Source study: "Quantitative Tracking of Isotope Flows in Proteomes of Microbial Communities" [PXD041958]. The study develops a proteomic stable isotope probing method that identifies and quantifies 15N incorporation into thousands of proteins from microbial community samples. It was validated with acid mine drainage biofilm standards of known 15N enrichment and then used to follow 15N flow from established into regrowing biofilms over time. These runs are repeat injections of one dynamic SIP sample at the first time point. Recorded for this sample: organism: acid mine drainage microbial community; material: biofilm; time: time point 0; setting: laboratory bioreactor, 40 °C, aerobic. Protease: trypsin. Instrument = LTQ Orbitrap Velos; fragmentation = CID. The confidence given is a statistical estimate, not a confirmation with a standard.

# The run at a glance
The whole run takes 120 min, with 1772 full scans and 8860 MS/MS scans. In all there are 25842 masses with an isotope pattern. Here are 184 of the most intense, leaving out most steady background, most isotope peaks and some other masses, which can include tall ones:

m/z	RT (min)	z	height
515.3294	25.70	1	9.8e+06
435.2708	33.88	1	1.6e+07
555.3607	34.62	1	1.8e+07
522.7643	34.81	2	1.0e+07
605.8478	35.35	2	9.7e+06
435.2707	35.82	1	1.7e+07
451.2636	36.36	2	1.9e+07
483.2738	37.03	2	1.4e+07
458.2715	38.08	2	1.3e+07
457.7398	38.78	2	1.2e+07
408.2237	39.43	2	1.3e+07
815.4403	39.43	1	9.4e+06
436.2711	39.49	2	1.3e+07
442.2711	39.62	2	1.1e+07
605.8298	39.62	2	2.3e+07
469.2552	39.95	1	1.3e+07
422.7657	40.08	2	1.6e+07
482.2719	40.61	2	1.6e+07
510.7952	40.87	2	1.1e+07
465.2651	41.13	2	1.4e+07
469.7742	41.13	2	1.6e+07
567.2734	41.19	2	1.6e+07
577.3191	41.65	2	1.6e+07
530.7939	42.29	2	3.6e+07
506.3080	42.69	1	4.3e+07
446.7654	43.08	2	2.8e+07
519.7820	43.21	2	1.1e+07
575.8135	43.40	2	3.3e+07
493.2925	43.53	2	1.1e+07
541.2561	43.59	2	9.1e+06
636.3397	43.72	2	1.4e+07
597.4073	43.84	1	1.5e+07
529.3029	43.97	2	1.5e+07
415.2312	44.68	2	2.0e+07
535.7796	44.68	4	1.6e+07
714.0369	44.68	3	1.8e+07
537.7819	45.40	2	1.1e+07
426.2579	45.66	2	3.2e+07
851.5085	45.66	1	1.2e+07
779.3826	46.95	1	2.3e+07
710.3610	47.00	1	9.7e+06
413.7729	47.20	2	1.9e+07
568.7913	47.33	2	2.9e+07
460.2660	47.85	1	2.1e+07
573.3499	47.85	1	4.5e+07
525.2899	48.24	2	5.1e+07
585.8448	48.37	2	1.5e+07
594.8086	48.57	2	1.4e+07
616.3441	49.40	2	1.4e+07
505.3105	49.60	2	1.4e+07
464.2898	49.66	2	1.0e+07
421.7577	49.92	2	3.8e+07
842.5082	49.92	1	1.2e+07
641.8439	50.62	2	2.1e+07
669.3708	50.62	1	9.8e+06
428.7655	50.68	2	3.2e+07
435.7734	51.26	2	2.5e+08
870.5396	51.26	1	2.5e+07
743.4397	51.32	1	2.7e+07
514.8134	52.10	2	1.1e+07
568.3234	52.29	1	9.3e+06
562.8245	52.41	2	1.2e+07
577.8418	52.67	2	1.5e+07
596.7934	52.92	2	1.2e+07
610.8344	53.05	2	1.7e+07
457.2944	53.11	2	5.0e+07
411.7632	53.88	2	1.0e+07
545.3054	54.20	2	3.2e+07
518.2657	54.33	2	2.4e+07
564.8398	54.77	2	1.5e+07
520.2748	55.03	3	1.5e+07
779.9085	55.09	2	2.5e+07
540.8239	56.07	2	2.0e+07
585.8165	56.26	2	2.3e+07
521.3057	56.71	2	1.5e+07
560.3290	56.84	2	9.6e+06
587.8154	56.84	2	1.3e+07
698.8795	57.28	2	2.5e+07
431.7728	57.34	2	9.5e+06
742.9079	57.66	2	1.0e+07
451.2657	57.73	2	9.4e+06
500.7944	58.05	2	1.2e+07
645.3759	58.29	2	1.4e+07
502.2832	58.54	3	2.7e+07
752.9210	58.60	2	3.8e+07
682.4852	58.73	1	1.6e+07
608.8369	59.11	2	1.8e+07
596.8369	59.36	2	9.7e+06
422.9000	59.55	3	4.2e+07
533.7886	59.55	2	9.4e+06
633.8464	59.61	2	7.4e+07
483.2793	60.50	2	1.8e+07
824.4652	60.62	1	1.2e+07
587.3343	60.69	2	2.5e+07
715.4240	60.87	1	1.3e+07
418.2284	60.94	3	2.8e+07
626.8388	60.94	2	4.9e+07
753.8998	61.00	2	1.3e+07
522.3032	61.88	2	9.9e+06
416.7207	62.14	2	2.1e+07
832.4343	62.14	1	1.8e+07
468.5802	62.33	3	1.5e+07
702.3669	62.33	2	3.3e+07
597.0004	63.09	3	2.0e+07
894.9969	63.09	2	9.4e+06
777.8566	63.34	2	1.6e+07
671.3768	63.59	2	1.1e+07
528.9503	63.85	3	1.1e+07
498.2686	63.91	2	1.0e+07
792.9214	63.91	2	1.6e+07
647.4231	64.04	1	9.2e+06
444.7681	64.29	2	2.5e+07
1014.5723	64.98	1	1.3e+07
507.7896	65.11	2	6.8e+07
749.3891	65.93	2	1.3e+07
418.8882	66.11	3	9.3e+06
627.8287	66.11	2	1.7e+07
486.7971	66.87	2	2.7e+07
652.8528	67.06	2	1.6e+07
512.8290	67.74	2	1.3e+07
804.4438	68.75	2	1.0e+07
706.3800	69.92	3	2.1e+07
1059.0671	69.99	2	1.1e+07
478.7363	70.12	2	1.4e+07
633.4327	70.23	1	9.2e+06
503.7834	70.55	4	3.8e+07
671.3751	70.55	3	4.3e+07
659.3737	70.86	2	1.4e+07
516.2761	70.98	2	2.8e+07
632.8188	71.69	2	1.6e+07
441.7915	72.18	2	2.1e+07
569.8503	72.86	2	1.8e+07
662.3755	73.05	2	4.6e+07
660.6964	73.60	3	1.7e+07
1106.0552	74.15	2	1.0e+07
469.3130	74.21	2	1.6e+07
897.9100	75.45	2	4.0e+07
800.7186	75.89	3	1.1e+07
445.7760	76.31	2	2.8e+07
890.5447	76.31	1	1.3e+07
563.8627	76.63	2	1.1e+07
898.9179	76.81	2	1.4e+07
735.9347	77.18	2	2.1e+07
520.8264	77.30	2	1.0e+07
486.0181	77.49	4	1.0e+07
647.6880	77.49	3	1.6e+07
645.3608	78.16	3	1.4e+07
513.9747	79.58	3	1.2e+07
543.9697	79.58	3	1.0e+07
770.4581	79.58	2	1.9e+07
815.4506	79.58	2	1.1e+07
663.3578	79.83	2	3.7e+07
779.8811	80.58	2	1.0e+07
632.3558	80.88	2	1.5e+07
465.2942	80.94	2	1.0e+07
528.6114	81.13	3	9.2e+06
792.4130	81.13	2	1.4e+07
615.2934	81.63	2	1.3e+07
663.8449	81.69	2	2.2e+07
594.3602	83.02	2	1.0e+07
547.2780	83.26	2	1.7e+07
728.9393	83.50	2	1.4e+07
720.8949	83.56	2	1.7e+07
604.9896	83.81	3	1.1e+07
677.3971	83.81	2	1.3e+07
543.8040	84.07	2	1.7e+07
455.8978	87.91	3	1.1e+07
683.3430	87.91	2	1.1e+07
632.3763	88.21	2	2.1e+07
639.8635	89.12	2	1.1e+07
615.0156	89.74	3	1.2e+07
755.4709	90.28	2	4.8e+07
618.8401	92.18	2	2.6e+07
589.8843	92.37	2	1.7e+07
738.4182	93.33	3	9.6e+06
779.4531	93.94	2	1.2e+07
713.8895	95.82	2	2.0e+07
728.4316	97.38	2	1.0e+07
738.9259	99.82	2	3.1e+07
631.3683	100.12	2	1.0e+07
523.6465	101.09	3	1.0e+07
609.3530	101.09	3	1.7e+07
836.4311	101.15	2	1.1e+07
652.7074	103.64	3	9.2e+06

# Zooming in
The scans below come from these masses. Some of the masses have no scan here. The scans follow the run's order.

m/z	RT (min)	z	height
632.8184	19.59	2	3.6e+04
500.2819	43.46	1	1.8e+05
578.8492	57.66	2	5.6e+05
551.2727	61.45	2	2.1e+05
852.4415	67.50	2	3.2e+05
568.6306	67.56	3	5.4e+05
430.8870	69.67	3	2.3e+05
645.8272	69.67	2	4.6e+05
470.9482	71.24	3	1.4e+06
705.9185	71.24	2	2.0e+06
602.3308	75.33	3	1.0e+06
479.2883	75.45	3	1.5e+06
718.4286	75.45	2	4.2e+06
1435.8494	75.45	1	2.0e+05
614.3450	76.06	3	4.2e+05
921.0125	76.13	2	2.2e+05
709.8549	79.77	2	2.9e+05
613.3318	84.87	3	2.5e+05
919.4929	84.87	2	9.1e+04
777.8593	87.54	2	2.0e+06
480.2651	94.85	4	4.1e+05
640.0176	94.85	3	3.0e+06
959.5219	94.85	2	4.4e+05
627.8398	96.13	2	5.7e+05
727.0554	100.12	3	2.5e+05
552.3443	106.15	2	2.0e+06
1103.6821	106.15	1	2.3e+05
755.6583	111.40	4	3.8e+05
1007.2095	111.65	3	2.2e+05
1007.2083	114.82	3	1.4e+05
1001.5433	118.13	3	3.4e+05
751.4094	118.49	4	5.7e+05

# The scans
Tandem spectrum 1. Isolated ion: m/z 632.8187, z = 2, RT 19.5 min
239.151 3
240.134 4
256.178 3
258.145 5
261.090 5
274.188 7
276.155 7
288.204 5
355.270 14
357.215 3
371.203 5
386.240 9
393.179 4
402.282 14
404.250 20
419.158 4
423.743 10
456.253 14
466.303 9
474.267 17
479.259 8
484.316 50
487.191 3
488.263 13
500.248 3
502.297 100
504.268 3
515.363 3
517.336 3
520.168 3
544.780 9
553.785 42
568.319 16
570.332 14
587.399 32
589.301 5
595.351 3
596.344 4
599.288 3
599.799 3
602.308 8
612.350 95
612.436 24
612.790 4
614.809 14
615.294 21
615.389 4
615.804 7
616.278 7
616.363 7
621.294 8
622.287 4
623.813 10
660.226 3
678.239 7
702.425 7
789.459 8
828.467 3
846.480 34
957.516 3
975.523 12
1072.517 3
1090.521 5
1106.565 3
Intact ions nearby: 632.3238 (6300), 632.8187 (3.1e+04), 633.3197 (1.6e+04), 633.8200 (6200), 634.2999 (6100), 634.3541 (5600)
Top hit: SAMEGSDGKKVR (very strong)
Peak labels: 274.188 [y2] | 402.282 [y3] | 587.399 [y5] | 702.425 [y6] | 789.459 [y7] | 846.480 [y8] | 423.743 [y8^2] | 975.523 [y9] | 488.263 [y9^2] | 1106.565 [y10] | 553.785 [y10^2] | 589.301 [y11^2] | 419.158 [b4] | 678.239 [b7] | 1090.521 [b11] | 256.178 [y2-H2O] | 828.467 [y8-H2O] | 957.516 [y9-H2O] | 479.259 [y9-H2O^2] | 544.780 [y10-H2O^2] | 660.226 [b7-H2O] | 1072.517 [b11-H2O] | 623.813 [p-H2O^2]

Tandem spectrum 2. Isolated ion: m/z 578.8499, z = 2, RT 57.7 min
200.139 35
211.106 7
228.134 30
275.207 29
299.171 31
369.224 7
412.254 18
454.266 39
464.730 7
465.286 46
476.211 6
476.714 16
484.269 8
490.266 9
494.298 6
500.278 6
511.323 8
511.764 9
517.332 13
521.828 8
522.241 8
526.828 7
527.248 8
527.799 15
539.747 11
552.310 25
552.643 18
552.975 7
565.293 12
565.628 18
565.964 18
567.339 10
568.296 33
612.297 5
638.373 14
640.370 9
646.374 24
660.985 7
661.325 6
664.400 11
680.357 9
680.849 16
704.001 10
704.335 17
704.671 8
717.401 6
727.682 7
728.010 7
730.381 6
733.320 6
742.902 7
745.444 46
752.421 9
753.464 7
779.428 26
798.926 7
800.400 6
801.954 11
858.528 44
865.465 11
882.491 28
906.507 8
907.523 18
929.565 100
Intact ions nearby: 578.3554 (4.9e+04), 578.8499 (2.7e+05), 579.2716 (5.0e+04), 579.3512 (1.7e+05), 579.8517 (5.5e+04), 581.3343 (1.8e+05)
Top hit: unassigned

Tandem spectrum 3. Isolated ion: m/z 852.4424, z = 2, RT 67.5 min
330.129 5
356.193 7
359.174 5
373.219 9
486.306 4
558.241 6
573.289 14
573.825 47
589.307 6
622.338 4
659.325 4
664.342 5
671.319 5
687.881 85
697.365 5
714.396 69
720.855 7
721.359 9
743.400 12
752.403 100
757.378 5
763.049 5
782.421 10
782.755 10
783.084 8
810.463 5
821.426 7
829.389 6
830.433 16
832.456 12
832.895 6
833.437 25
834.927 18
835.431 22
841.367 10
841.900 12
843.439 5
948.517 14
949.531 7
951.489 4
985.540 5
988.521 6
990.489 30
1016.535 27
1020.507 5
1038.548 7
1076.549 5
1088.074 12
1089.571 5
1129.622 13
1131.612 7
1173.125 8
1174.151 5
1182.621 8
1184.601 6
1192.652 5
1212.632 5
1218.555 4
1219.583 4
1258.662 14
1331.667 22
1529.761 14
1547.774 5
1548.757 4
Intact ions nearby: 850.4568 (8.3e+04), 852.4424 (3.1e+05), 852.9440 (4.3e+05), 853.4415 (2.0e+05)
Top hit: AEEVEIYRPMLPTR (very strong)
Peak labels: 373.219 [y3] | 486.306 [y4] | 714.396 [y6] | 573.825 [y9^2] | 687.881 [y11^2] | 752.403 [y12^2] | 330.129 [b3] | 558.241 [b5] | 671.319 [b6] | 990.489 [b8] | 1331.667 [b11] | 1529.761 [b13] | 356.193 [y3-NH3] | 697.365 [y6-NH3] | 1016.535 [y8-NH3] | 1129.622 [y9-NH3] | 1258.662 [y10-NH3] | 743.400 [y12-H2O^2] | 843.439 [p-H2O^2]

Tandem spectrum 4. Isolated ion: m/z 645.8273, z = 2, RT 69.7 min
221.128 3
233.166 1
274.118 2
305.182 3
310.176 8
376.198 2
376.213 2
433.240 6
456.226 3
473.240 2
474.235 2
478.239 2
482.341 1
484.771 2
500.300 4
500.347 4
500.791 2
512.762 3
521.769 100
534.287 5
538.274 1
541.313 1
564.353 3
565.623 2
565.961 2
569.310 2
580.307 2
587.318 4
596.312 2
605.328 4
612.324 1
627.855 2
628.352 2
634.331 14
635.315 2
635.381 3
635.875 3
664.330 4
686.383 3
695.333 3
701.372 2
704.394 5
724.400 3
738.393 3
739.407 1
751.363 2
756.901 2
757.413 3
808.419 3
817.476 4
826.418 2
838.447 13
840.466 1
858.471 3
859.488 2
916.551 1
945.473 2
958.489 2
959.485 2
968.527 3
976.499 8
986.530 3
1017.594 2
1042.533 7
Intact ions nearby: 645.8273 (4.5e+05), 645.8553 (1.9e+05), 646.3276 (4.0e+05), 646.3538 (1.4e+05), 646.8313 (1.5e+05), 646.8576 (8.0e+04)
Top hit: TFPHLDEIYR (very strong)
Peak labels: 580.307 [y4] | 695.333 [y5] | 808.419 [y6] | 945.473 [y7] | 473.240 [y7^2] | 1042.533 [y8] | 521.769 [y8^2] | 596.312 [b5] | 512.762 [y8-H2O^2] | 221.128 [a2]

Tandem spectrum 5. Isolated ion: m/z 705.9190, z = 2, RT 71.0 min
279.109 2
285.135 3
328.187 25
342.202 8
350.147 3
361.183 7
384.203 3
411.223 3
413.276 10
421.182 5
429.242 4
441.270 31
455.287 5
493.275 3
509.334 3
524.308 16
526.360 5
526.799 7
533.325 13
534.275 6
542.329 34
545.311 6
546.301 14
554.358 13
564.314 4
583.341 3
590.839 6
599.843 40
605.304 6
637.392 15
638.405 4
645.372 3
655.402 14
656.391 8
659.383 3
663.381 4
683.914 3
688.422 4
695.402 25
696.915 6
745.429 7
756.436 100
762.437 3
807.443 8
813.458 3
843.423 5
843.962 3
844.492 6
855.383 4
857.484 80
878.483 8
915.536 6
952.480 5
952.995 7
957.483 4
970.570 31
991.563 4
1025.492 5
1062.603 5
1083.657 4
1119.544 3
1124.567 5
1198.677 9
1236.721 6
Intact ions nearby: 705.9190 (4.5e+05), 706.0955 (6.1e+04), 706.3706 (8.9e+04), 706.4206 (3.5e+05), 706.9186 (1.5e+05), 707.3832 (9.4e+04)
Top hit: VIDLLTPIGKGQ[Deamidated]R (strong)
Peak labels: 361.183 [y3] | 546.301 [y5] | 659.383 [y6] | 756.436 [y7] | 857.484 [y8] | 429.242 [y8^2] | 970.570 [y9] | 1083.657 [y10] | 542.329 [y10^2] | 1198.677 [y11] | 599.843 [y11^2] | 656.391 [y12^2] | 328.187 [b3] | 441.270 [b4] | 554.358 [b5] | 655.402 [b6] | 1236.721 [b12] | 533.325 [y10-H2O^2] | 590.839 [y11-H2O^2] | 637.392 [b6-H2O] | 413.276 [a4] | 526.360 [a5] | 696.915 [p-H2O^2] | 342.202 [internal IDL] | 455.287 [internal IDLL]

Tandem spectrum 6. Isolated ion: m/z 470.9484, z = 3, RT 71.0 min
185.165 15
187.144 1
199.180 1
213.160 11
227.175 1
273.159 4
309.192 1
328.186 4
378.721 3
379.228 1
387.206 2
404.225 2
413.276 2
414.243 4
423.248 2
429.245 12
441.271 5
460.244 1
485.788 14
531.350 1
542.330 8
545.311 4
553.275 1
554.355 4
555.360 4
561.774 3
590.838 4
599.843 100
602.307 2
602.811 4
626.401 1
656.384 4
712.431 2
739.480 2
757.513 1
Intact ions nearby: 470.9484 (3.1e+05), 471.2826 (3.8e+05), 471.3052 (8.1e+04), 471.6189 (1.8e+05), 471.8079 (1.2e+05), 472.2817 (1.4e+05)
Top hit: VIDLLTPIGKGQ[Deamidated]R (weak)
Peak labels: 378.721 [y7^2] | 429.245 [y8^2] | 485.788 [y9^2] | 542.330 [y10^2] | 599.843 [y11^2] | 656.384 [y12^2] | 213.160 [b2] | 328.186 [b3] | 441.271 [b4] | 554.355 [b5] | 590.838 [y11-H2O^2] | 185.165 [a2] | 413.276 [a4] | 199.180 [internal LL-CO] | 227.175 [internal LL]

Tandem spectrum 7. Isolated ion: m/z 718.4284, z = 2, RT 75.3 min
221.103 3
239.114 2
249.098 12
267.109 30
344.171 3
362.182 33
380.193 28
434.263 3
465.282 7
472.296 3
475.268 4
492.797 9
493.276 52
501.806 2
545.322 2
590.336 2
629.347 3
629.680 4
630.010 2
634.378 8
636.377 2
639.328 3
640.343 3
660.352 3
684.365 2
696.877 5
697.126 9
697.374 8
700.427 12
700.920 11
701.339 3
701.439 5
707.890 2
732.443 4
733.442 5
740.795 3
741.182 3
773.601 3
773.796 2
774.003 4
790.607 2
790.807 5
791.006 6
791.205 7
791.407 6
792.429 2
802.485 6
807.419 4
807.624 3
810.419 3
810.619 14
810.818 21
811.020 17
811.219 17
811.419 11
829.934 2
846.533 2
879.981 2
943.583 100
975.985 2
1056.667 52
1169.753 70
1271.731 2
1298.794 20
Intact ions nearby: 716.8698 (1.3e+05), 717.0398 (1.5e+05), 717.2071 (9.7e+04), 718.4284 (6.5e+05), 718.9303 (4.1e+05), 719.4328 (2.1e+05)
Top hit: HEILPLVTVSSIK (very strong)
Peak labels: 434.263 [y4] | 634.378 [y6] | 733.442 [y7] | 846.533 [y8] | 943.583 [y9] | 472.296 [y9^2] | 1056.667 [y10] | 1169.753 [y11] | 1298.794 [y12] | 267.109 [b2] | 380.193 [b3] | 493.276 [b4] | 590.336 [b5] | 802.485 [b7] | 501.806 [b9^2] | 545.322 [b10^2] | 249.098 [b2-H2O] | 362.182 [b3-H2O] | 475.268 [b4-H2O] | 492.797 [b9-H2O^2] | 1271.731 [b12-H2O] | 636.377 [b12-H2O^2] | 239.114 [a2] | 465.282 [a4]

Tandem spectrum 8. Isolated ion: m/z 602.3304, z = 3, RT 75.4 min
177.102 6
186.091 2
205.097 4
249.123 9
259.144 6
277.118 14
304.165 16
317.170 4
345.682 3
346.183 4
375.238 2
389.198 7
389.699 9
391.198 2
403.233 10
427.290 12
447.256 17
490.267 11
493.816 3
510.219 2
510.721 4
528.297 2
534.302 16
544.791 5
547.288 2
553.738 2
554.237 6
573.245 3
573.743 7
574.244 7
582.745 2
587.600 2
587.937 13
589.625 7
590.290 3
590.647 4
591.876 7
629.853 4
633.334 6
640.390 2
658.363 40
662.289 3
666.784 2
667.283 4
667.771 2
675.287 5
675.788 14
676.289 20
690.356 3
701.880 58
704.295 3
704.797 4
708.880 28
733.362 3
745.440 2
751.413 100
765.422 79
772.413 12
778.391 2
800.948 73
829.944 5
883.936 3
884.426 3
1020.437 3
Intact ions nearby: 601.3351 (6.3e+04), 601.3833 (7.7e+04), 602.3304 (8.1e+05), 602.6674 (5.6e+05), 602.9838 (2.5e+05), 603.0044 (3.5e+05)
Top hit: GFVVSGGTAALDNVIEKK (strong)
Peak labels: 629.853 [y12^2] | 658.363 [y13^2] | 701.880 [y14^2] | 751.413 [y15^2] | 800.948 [y16^2] | 534.302 [y16^3] | 205.097 [b2] | 304.165 [b3] | 403.233 [b4] | 490.267 [b5] | 547.288 [b6] | 829.944 [b17^2] | 177.102 [a2] | 375.238 [a4]

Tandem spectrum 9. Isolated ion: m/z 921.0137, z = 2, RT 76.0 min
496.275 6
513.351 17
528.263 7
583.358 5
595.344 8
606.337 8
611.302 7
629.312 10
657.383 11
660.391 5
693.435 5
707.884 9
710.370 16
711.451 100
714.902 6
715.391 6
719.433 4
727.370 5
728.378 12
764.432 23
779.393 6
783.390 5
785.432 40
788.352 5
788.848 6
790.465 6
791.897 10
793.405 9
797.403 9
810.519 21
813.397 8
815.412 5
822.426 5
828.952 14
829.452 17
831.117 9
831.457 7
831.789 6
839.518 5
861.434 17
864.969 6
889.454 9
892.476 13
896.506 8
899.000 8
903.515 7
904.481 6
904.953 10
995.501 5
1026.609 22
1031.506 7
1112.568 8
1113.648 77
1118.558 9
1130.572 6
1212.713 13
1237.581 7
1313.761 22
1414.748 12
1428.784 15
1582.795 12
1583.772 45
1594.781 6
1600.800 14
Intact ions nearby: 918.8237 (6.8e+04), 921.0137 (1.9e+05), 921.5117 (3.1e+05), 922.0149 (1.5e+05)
Top hit: LAEVDTVSICVPTPLRK (very strong)
Peak labels: 513.351 [y4] | 711.451 [y6] | 810.519 [y7] | 1026.609 [y9] | 1113.648 [y10] | 1212.713 [y11] | 1313.761 [y12] | 657.383 [y12^2] | 1428.784 [y13] | 714.902 [y13^2] | 764.432 [y14^2] | 828.952 [y15^2] | 528.263 [b5] | 629.312 [b6] | 728.378 [b7] | 815.412 [b8] | 1031.506 [b10] | 1130.572 [b11] | 693.435 [y6-H2O] | 896.506 [y8-NH3] | 611.302 [b6-H2O] | 710.370 [b7-H2O] | 797.403 [b8-H2O] | 1112.568 [b11-H2O] | 829.452 [y15^2 13C]

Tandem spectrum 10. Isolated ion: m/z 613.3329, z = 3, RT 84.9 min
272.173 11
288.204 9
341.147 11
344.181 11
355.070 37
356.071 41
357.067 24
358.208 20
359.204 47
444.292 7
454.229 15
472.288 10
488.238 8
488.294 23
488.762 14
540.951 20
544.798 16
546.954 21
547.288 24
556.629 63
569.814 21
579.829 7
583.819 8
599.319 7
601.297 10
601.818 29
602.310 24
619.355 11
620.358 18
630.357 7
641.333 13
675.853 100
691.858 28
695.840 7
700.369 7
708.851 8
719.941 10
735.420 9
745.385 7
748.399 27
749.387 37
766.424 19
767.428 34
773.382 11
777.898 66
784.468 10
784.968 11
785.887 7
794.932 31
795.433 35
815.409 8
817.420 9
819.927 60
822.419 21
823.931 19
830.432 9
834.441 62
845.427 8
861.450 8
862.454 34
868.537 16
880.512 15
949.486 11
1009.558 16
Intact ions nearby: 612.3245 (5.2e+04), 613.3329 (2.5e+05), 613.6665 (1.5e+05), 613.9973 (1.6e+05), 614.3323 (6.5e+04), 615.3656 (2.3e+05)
Top hit: VALGFPDVHLELSTPSR (strong)
Peak labels: 359.204 [y3] | 547.288 [y5] | 569.814 [y10^2] | 675.853 [y12^2] | 749.387 [y13^2] | 777.898 [y14^2] | 834.441 [y15^2] | 556.629 [y15^3] | 700.369 [b7] | 861.450 [y16-NH3^2]

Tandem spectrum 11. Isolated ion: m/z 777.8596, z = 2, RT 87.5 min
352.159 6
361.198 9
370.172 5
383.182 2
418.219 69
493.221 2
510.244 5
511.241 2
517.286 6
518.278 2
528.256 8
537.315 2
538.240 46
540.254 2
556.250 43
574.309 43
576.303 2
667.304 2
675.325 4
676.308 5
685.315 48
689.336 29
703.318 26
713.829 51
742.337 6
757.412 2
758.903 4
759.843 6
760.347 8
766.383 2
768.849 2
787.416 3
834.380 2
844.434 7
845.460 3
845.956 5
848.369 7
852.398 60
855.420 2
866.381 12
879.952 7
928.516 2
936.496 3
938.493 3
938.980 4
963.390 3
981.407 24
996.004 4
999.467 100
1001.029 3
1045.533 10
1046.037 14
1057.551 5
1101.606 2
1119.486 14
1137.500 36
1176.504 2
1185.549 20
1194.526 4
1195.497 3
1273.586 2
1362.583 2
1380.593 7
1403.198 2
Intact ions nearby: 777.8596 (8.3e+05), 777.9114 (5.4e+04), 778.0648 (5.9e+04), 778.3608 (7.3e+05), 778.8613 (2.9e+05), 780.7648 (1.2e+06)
Top hit: AGGPSWFYDGVGWR (very strong)
Peak labels: 361.198 [y2] | 418.219 [y3] | 517.286 [y4] | 574.309 [y5] | 689.336 [y6] | 852.398 [y7] | 999.467 [y8] | 1185.549 [y9] | 685.315 [y11^2] | 713.829 [y12^2] | 742.337 [y13^2] | 370.172 [b5] | 556.250 [b6] | 703.318 [b7] | 866.381 [b8] | 981.407 [b9] | 1137.500 [b11] | 1194.526 [b12] | 1380.593 [b13] | 834.380 [y7-H2O] | 676.308 [y11-H2O^2] | 352.159 [b5-H2O] | 538.240 [b6-H2O] | 848.369 [b8-H2O] | 963.390 [b9-H2O] | 1119.486 [b11-H2O] | 1176.504 [b12-H2O] | 1362.583 [b13-H2O] | 528.256 [a6] | 675.325 [a7] | 768.849 [p-H2O^2]

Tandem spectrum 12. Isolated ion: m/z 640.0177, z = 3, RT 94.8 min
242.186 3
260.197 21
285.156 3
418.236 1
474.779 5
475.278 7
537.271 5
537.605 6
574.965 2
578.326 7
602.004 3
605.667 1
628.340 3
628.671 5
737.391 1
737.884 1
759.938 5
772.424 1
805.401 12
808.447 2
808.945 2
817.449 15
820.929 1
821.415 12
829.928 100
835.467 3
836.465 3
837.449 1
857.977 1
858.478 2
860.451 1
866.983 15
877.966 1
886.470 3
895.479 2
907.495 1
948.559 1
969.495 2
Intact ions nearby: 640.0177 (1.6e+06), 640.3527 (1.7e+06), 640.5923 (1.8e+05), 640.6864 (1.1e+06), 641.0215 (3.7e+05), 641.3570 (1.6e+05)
Top hit: NAVDQALKEIGTRFDLK (very strong)
Peak labels: 260.197 [y2] | 836.465 [y7] | 475.278 [y8^2] | 759.938 [y13^2] | 817.449 [y14^2] | 866.983 [y15^2] | 578.326 [y15^3] | 602.004 [y16^3] | 285.156 [b3] | 969.495 [b9] | 829.928 [b15^2] | 886.470 [b16^2] | 242.186 [y2-H2O] | 808.447 [y14-H2O^2] | 857.977 [y15-H2O^2] | 820.929 [b15-H2O^2] | 821.415 [b15-NH3^2] | 808.945 [y14-H2O^2 13C] | 858.478 [y15-H2O^2 13C]

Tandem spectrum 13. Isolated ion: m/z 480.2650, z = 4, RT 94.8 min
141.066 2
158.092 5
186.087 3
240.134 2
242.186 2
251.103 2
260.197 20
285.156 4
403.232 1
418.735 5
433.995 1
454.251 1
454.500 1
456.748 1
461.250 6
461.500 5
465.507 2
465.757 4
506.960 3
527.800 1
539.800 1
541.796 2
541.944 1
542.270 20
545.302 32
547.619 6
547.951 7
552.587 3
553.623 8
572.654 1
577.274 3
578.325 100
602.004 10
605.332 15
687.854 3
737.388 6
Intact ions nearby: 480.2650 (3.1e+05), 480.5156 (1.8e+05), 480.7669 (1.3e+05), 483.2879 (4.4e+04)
The same neutral mass as scan 12, at another charge and at about the same time. The peaks in common include that scan's b3, y2, y15^3 and y16^3.
Top hit: NAVDQALKEIGTRFDLK (strong)
Peak labels: 260.197 [y2] | 418.735 [y7^2] | 539.800 [y9^2] | 506.960 [y13^3] | 545.302 [y14^3] | 578.325 [y15^3] | 433.995 [y15^4] | 602.004 [y16^3] | 186.087 [b2] | 285.156 [b3] | 541.796 [b10^2] | 553.623 [b15^3] | 242.186 [y2-H2O] | 158.092 [a2]

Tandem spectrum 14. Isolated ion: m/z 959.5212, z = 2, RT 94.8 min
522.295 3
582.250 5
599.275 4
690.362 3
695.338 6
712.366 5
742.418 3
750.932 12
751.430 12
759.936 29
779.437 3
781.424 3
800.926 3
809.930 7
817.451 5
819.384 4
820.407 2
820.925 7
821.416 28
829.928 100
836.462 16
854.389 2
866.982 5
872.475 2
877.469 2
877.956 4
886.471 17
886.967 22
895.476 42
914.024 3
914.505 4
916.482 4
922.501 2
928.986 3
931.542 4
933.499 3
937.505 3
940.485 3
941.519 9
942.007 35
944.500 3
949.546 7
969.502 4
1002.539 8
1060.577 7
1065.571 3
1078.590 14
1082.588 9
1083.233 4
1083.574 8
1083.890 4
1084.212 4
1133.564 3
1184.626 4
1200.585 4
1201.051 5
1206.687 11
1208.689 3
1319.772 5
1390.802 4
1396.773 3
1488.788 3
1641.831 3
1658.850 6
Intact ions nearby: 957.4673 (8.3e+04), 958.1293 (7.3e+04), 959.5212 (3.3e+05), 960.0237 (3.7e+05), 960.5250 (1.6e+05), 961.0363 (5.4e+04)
The same neutral mass as scan 12, in a different charge state and at about the same time. Shared peaks include scan 12's b9, b15^2, b16^2, y7, y13^2, y14^2 and y15^2.
Top hit: NAVDQALKEIGTRFDLK (very strong)
Peak labels: 522.295 [y4] | 779.437 [y6] | 836.462 [y7] | 949.546 [y8] | 1078.590 [y9] | 1206.687 [y10] | 1319.772 [y11] | 1390.802 [y12] | 759.936 [y13^2] | 817.451 [y14^2] | 866.982 [y15^2] | 599.275 [b6] | 712.366 [b7] | 969.502 [b9] | 1082.588 [b10] | 1396.773 [b13] | 1658.850 [b15] | 829.928 [b15^2] | 886.471 [b16^2] | 931.542 [y8-H2O] | 1060.577 [y9-H2O] | 750.932 [y13-H2O^2] | 751.430 [y13-NH3^2] | 582.250 [b6-NH3] | 695.338 [b7-NH3] | 1065.571 [b10-NH3] | 690.362 [b13-NH3^2] | 1641.831 [b15-NH3] | 820.925 [b15-H2O^2] | 821.416 [b15-NH3^2] | 877.469 [b16-H2O^2] | 877.956 [b16-NH3^2] | 886.967 [b16^2 13C]

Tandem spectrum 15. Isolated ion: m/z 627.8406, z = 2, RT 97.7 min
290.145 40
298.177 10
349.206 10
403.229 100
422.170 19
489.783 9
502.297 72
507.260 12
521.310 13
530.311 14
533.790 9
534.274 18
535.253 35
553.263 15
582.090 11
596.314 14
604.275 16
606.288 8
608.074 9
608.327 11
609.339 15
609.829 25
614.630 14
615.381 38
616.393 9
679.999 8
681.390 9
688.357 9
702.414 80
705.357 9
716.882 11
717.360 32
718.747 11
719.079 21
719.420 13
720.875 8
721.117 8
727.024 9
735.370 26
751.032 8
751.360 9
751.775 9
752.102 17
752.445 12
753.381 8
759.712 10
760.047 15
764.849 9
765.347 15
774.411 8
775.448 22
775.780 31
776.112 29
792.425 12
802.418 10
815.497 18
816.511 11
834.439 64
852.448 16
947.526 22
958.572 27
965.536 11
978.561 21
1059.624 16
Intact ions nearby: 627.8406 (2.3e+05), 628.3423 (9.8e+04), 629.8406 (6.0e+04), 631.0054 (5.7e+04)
Top hit: EFYLSLVLDR (very strong)
Peak labels: 290.145 [y2] | 403.229 [y3] | 502.297 [y4] | 615.381 [y5] | 702.414 [y6] | 815.497 [y7] | 978.561 [y8] | 489.783 [y8^2] | 553.263 [b4] | 753.381 [b6] | 852.448 [b7] | 965.536 [b8] | 422.170 [b3-H2O] | 535.253 [b4-H2O] | 735.370 [b6-H2O] | 834.439 [b7-H2O] | 947.526 [b8-H2O]

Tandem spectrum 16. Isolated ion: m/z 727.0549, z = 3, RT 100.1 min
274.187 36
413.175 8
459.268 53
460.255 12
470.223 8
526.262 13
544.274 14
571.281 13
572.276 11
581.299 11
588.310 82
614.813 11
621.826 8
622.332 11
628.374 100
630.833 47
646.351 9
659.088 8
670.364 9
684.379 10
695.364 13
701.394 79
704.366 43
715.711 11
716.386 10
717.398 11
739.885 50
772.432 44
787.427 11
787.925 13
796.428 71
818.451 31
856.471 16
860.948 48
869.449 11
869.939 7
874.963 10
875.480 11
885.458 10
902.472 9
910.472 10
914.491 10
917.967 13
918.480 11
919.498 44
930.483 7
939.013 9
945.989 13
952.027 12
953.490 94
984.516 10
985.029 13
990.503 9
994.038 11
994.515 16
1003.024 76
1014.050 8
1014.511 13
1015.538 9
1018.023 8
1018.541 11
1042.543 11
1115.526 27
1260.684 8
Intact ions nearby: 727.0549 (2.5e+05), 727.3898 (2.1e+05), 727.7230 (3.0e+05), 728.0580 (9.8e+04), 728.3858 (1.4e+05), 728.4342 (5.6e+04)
Top hit: SAGSGAIGDGKIFVFAIENAVR (very strong)
Peak labels: 274.187 [y2] | 459.268 [y4] | 588.310 [y5] | 701.394 [y6] | 772.432 [y7] | 919.498 [y8] | 460.255 [y8^2] | 818.451 [y15^2] | 939.013 [y18^2] | 544.274 [b7] | 581.299 [b13^2] | 630.833 [b14^2] | 704.366 [b15^2] | 739.885 [b16^2] | 796.428 [b17^2] | 860.948 [b18^2] | 917.967 [b19^2] | 953.490 [b20^2] | 1003.024 [b21^2] | 571.281 [y5-NH3] | 902.472 [y8-NH3] | 413.175 [b6-H2O] | 526.262 [b7-H2O] | 621.826 [b14-H2O^2] | 695.364 [b15-H2O^2] | 787.427 [b17-H2O^2] | 994.515 [b21-NH3^2] | 622.332 [b14-H2O^2 13C] | 787.925 [b17-H2O^2 13C]

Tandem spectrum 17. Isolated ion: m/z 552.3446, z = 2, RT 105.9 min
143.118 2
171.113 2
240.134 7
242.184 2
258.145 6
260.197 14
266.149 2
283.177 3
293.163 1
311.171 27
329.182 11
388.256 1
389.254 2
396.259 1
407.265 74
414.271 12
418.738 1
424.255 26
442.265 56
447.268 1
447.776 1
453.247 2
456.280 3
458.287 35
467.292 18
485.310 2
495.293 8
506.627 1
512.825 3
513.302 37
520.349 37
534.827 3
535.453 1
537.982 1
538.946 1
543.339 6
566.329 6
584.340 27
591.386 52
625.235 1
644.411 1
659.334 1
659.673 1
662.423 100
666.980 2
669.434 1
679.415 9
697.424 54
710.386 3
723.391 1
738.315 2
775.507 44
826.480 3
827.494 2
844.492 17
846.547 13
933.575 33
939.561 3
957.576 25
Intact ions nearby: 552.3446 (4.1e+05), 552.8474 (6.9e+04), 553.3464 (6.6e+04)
Top hit: GLSAIAALFLK (very strong)
Peak labels: 260.197 [y2] | 407.265 [y3] | 520.349 [y4] | 591.386 [y5] | 662.423 [y6] | 775.507 [y7] | 388.256 [y7^2] | 846.547 [y8] | 933.575 [y9] | 467.292 [y9^2] | 171.113 [b2] | 258.145 [b3] | 329.182 [b4] | 442.265 [b5] | 513.302 [b6] | 584.340 [b7] | 697.424 [b8] | 844.492 [b9] | 957.576 [b10] | 242.184 [y2-H2O] | 389.254 [y3-H2O] | 458.287 [y9-H2O^2] | 240.134 [b3-H2O] | 311.171 [b4-H2O] | 424.255 [b5-H2O] | 495.293 [b6-H2O] | 566.329 [b7-H2O] | 679.415 [b8-H2O] | 826.480 [b9-H2O] | 939.561 [b10-H2O] | 143.118 [a2] | 414.271 [a5] | 485.310 [a6] | 543.339 [p-H2O^2]

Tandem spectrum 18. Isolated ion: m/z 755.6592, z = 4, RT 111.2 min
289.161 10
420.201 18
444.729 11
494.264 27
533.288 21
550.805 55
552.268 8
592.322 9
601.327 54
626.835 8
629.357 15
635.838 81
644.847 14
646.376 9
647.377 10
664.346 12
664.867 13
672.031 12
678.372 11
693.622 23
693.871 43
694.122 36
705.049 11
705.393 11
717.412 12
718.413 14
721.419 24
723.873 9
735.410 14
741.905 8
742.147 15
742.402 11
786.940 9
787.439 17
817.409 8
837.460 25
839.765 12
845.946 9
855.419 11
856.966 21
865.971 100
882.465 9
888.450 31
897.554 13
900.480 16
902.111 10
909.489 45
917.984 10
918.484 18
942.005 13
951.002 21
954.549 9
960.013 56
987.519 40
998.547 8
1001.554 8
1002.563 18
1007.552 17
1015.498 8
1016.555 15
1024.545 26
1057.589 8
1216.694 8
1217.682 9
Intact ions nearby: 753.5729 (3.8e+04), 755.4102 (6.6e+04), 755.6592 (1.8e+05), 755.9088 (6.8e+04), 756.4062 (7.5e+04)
Top hit: KAM[Oxidation]LEDIAVLTSGTMIAEDLGLKLENVK isolated at M+1 (strong)
Peak labels: 629.357 [y11^2] | 721.419 [y13^2] | 786.940 [y14^2] | 837.460 [y15^2] | 865.971 [y16^2] | 909.489 [y17^2] | 960.013 [y18^2] | 1016.555 [y19^2] | 817.409 [b7] | 888.450 [b8] | 444.729 [b8^2] | 987.519 [b9] | 494.264 [b9^2] | 550.805 [b10^2] | 601.327 [b11^2] | 644.847 [b12^2] | 723.873 [b14^2] | 845.946 [b16^2] | 856.966 [y16-H2O^2] | 900.480 [y17-H2O^2] | 951.002 [y18-H2O^2] | 1007.552 [y19-H2O^2] | 592.322 [b11-H2O^2] | 635.838 [b12-H2O^2] | 664.346 [b13-H2O^2] | 787.439 [y14^2 13C]

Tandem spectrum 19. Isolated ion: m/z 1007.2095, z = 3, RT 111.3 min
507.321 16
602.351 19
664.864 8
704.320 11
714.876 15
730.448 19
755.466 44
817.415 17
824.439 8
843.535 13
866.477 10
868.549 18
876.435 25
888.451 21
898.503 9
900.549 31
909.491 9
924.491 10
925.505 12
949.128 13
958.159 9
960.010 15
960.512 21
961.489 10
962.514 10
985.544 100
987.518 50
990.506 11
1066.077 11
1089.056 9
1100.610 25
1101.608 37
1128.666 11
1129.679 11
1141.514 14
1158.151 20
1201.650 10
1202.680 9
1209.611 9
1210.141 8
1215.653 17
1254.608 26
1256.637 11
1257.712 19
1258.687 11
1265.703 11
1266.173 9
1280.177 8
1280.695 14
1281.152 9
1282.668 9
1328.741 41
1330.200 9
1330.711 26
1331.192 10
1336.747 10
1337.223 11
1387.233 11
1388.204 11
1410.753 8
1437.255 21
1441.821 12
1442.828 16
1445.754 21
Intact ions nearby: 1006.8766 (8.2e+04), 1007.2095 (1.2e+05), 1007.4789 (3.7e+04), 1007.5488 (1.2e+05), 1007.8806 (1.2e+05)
Top hit: KAM[Oxidation]LEDIAVLTSGTMIAEDLGLKLENVK isolated at M+1 (very strong)
Peak labels: 602.351 [y5] | 730.448 [y6] | 843.535 [y7] | 900.549 [y8] | 507.321 [y9^2] | 1128.666 [y10] | 1257.712 [y11] | 1328.741 [y12] | 664.864 [y12^2] | 1441.821 [y13] | 909.491 [y17^2] | 960.010 [y18^2] | 1066.077 [y20^2] | 1101.608 [y21^2] | 1158.151 [y22^2] | 1215.653 [y23^2] | 1280.177 [y24^2] | 1336.747 [y25^2] | 1445.754 [y27^2] | 704.320 [b6] | 817.415 [b7] | 888.451 [b8] | 987.518 [b9] | 1100.610 [b10] | 1201.650 [b11] | 1265.703 [b24^2] | 1330.200 [b25^2] | 1387.233 [b26^2] | 1437.255 [y27-NH3^2] | 714.876 [b14-H2O^2] | 985.544 [p-CH4SO^3] | 960.512 [y18^2 13C] | 1129.679 [y10 13C] | 1330.711 [b25^2 13C] | 1442.828 [y13 13C]

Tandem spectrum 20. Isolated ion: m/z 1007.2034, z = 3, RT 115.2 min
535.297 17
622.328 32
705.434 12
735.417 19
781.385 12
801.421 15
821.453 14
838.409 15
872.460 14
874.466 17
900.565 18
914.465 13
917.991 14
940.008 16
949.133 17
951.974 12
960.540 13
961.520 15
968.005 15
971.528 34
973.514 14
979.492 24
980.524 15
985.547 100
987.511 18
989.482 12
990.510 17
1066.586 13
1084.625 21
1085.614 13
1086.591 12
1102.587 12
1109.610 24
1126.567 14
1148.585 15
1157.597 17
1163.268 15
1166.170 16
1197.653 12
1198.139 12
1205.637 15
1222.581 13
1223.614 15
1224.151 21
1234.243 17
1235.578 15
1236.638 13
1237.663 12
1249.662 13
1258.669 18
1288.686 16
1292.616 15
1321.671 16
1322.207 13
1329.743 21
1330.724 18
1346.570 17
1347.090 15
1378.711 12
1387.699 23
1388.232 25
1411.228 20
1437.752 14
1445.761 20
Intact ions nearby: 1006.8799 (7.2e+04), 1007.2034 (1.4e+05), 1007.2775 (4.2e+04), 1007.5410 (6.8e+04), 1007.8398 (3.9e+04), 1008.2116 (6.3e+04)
Top hit: KAMLEDIAVLTSGTM[Oxidation]IAEDLGLKLEN[Deamidated]VK (very weak); alternatively KAMLEDIAVLTSGTM[Oxidation]IAEDLGLKLENVK isolated at M+1 (very weak)
Peak labels under the best match: 1258.669 [y11] | 1329.743 [y12] | 874.466 [y16^2] | 917.991 [y17^2] | 1224.151 [y23^2] | 1288.686 [y24^2] | 801.421 [b7] | 872.460 [b8] | 971.528 [b9] | 1084.625 [b10] | 1387.699 [b26^2] | 1437.752 [y27-NH3^2] | 1066.586 [b10-H2O] | 1321.671 [b25-NH3^2] | 1378.711 [b26-H2O^2]

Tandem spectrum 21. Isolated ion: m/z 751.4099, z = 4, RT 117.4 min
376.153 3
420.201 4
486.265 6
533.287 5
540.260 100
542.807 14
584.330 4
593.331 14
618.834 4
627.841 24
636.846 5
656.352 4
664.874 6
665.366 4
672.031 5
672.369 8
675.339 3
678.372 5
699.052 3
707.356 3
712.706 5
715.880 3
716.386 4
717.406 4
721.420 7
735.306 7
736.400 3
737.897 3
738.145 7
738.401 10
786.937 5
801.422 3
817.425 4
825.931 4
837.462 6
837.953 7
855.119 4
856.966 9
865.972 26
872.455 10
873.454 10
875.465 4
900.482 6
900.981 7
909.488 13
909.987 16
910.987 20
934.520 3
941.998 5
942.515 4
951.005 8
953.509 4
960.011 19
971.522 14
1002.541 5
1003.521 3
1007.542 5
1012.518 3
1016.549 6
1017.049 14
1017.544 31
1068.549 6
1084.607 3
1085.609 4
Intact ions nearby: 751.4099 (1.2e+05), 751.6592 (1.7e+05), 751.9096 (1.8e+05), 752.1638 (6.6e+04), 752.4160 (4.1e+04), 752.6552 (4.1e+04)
Top hit: KAMLEDIAVLTSGTMIAEDLGLKLENVK (strong)
Peak labels: 664.874 [y12^2] | 721.420 [y13^2] | 786.937 [y14^2] | 837.462 [y15^2] | 865.972 [y16^2] | 909.488 [y17^2] | 960.011 [y18^2] | 1016.549 [y19^2] | 801.422 [b7] | 872.455 [b8] | 971.522 [b9] | 486.265 [b9^2] | 1084.607 [b10] | 542.807 [b10^2] | 593.331 [b11^2] | 636.846 [b12^2] | 715.880 [b14^2] | 873.454 [b17^2] | 856.966 [y16-H2O^2] | 900.482 [y17-H2O^2] | 900.981 [y17-NH3^2] | 951.005 [y18-H2O^2] | 1007.542 [y19-H2O^2] | 953.509 [b9-H2O] | 627.841 [b12-H2O^2] | 656.352 [b13-H2O^2] | 716.386 [b14^2 13C] | 909.987 [y17^2 13C] | 1085.609 [b10 13C]

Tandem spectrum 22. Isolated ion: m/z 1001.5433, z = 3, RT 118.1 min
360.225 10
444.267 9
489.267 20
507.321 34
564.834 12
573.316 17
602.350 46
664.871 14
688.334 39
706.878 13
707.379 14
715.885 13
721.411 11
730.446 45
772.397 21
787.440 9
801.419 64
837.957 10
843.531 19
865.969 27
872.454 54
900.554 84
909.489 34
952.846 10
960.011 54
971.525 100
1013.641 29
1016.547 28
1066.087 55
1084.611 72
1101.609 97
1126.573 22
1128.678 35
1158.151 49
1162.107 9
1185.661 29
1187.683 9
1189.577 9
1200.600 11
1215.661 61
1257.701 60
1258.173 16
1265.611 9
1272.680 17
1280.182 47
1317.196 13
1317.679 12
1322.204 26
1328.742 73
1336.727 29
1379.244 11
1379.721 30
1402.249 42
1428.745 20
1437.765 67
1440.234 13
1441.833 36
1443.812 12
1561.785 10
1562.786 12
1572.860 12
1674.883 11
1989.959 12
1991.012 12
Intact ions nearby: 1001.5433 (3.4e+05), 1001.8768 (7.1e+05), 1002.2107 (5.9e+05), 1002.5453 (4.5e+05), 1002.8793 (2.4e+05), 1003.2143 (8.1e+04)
Same neutral mass as scan 21, in a different charge state. Recurring here: scan 21's b10, b14^2, y12^2, y13^2, y16^2, y17^2, y18^2 and y19^2.
Top hit: KAMLEDIAVLTSGTMIAEDLGLKLENVK (very strong)
Peak labels: 360.225 [y3] | 489.267 [y4] | 602.350 [y5] | 730.446 [y6] | 843.531 [y7] | 900.554 [y8] | 1013.641 [y9] | 507.321 [y9^2] | 1128.678 [y10] | 564.834 [y10^2] | 1257.701 [y11] | 1328.742 [y12] | 664.871 [y12^2] | 1441.833 [y13] | 721.411 [y13^2] | 1572.860 [y14] | 865.969 [y16^2] | 909.489 [y17^2] | 960.011 [y18^2] | 1016.547 [y19^2] | 1066.087 [y20^2] | 1101.609 [y21^2] | 1158.151 [y22^2] | 1215.661 [y23^2] | 1280.182 [y24^2] | 1336.727 [y25^2] | 1402.249 [y26^2] | 1437.765 [y27^2] | 444.267 [b4] | 688.334 [b6] | 801.419 [b7] | 872.454 [b8] | 971.525 [b9] | 1084.611 [b10] | 1185.661 [b11] | 1272.680 [b12] | 715.885 [b14^2] | 1561.785 [b15] | 1674.883 [b16] | 1322.204 [b25^2] | 1428.745 [b27^2] | 706.878 [b14-H2O^2] | 772.397 [b15-H2O^2] | 707.379 [b14-H2O^2 13C] | 1562.786 [b15 13C]

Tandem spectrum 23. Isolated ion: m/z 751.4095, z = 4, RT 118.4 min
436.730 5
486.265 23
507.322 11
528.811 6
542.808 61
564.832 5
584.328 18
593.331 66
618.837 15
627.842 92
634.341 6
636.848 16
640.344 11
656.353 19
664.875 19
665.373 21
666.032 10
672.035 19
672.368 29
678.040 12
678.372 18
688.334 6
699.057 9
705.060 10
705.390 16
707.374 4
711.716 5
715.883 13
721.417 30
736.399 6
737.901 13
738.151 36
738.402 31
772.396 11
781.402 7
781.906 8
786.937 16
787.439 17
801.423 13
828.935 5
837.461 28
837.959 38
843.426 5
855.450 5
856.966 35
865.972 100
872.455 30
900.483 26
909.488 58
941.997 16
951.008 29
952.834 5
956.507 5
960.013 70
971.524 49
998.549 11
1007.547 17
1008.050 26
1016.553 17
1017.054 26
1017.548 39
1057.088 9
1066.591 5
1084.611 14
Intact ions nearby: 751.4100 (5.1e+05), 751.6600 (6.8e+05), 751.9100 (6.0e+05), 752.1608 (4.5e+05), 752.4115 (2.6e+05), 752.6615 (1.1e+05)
The same neutral mass as scan 22, in a different charge state and at about the same time. Shared peaks include scan 22's y9^2, y10^2, y12^2, y13^2, y16^2, y17^2, y18^2 and y19^2.
Top hit: KAMLEDIAVLTSGTMIAEDLGLKLENVK (very strong)
Peak labels: 507.322 [y9^2] | 564.832 [y10^2] | 664.875 [y12^2] | 721.417 [y13^2] | 786.937 [y14^2] | 837.461 [y15^2] | 865.972 [y16^2] | 909.488 [y17^2] | 960.013 [y18^2] | 640.344 [y18^3] | 1016.553 [y19^2] | 678.040 [y19^3] | 688.334 [b6] | 801.423 [b7] | 872.455 [b8] | 436.730 [b8^2] | 971.524 [b9] | 486.265 [b9^2] | 1084.611 [b10] | 542.808 [b10^2] | 593.331 [b11^2] | 636.848 [b12^2] | 715.883 [b14^2] | 781.402 [b15^2] | 952.834 [b27^3] | 856.966 [y16-H2O^2] | 900.483 [y17-H2O^2] | 951.008 [y18-H2O^2] | 1007.547 [y19-H2O^2] | 1057.088 [y20-H2O^2] | 1066.591 [b10-H2O] | 584.328 [b11-H2O^2] | 627.842 [b12-H2O^2] | 656.353 [b13-H2O^2] | 707.374 [b14-NH3^2] | 772.396 [b15-H2O^2] | 828.935 [b16-H2O^2] | 665.373 [y12^2 13C] | 678.372 [y19^3 13C] | 781.906 [b15^2 13C] | 787.439 [y14^2 13C] | 837.959 [y15^2 13C] | 1008.050 [y19-H2O^2 13C] | 1017.054 [y19^2 13C] | 1017.548 [y19^2 13C2]

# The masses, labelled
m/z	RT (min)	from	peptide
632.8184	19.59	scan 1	SAMEGSDGKKVR
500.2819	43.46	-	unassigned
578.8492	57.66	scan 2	unassigned
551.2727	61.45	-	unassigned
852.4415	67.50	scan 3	AEEVEIYRPMLPTR
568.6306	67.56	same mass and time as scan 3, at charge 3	AEEVEIYRPMLPTR
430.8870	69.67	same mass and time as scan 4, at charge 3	TFPHLDEIYR
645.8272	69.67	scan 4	TFPHLDEIYR
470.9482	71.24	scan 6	VIDLLTPIGKGQ[Deamidated]R (only a guess)
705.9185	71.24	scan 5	VIDLLTPIGKGQ[Deamidated]R
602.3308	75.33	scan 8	GFVVSGGTAALDNVIEKK
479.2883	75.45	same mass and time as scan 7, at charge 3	HEILPLVTVSSIK
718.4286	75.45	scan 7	HEILPLVTVSSIK
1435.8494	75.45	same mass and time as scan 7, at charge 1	HEILPLVTVSSIK
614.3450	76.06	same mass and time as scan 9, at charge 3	LAEVDTVSICVPTPLRK
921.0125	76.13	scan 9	LAEVDTVSICVPTPLRK
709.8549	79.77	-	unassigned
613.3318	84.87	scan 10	VALGFPDVHLELSTPSR
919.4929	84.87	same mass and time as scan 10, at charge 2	VALGFPDVHLELSTPSR
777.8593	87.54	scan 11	AGGPSWFYDGVGWR
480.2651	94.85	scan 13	NAVDQALKEIGTRFDLK
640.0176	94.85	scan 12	NAVDQALKEIGTRFDLK
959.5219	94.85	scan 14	NAVDQALKEIGTRFDLK
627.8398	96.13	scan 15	EFYLSLVLDR
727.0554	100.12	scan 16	SAGSGAIGDGKIFVFAIENAVR
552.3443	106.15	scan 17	GLSAIAALFLK
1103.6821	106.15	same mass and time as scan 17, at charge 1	GLSAIAALFLK
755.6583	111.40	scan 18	KAM[Oxidation]LEDIAVLTSGTMIAEDLGLKLENVK isolated at M+1
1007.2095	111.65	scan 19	KAM[Oxidation]LEDIAVLTSGTMIAEDLGLKLENVK isolated at M+1
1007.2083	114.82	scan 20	KAMLEDIAVLTSGTM[Oxidation]IAEDLGLKLEN[Deamidated]VK (only a guess)
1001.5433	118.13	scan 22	KAMLEDIAVLTSGTMIAEDLGLKLENVK
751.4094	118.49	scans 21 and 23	KAMLEDIAVLTSGTMIAEDLGLKLENVK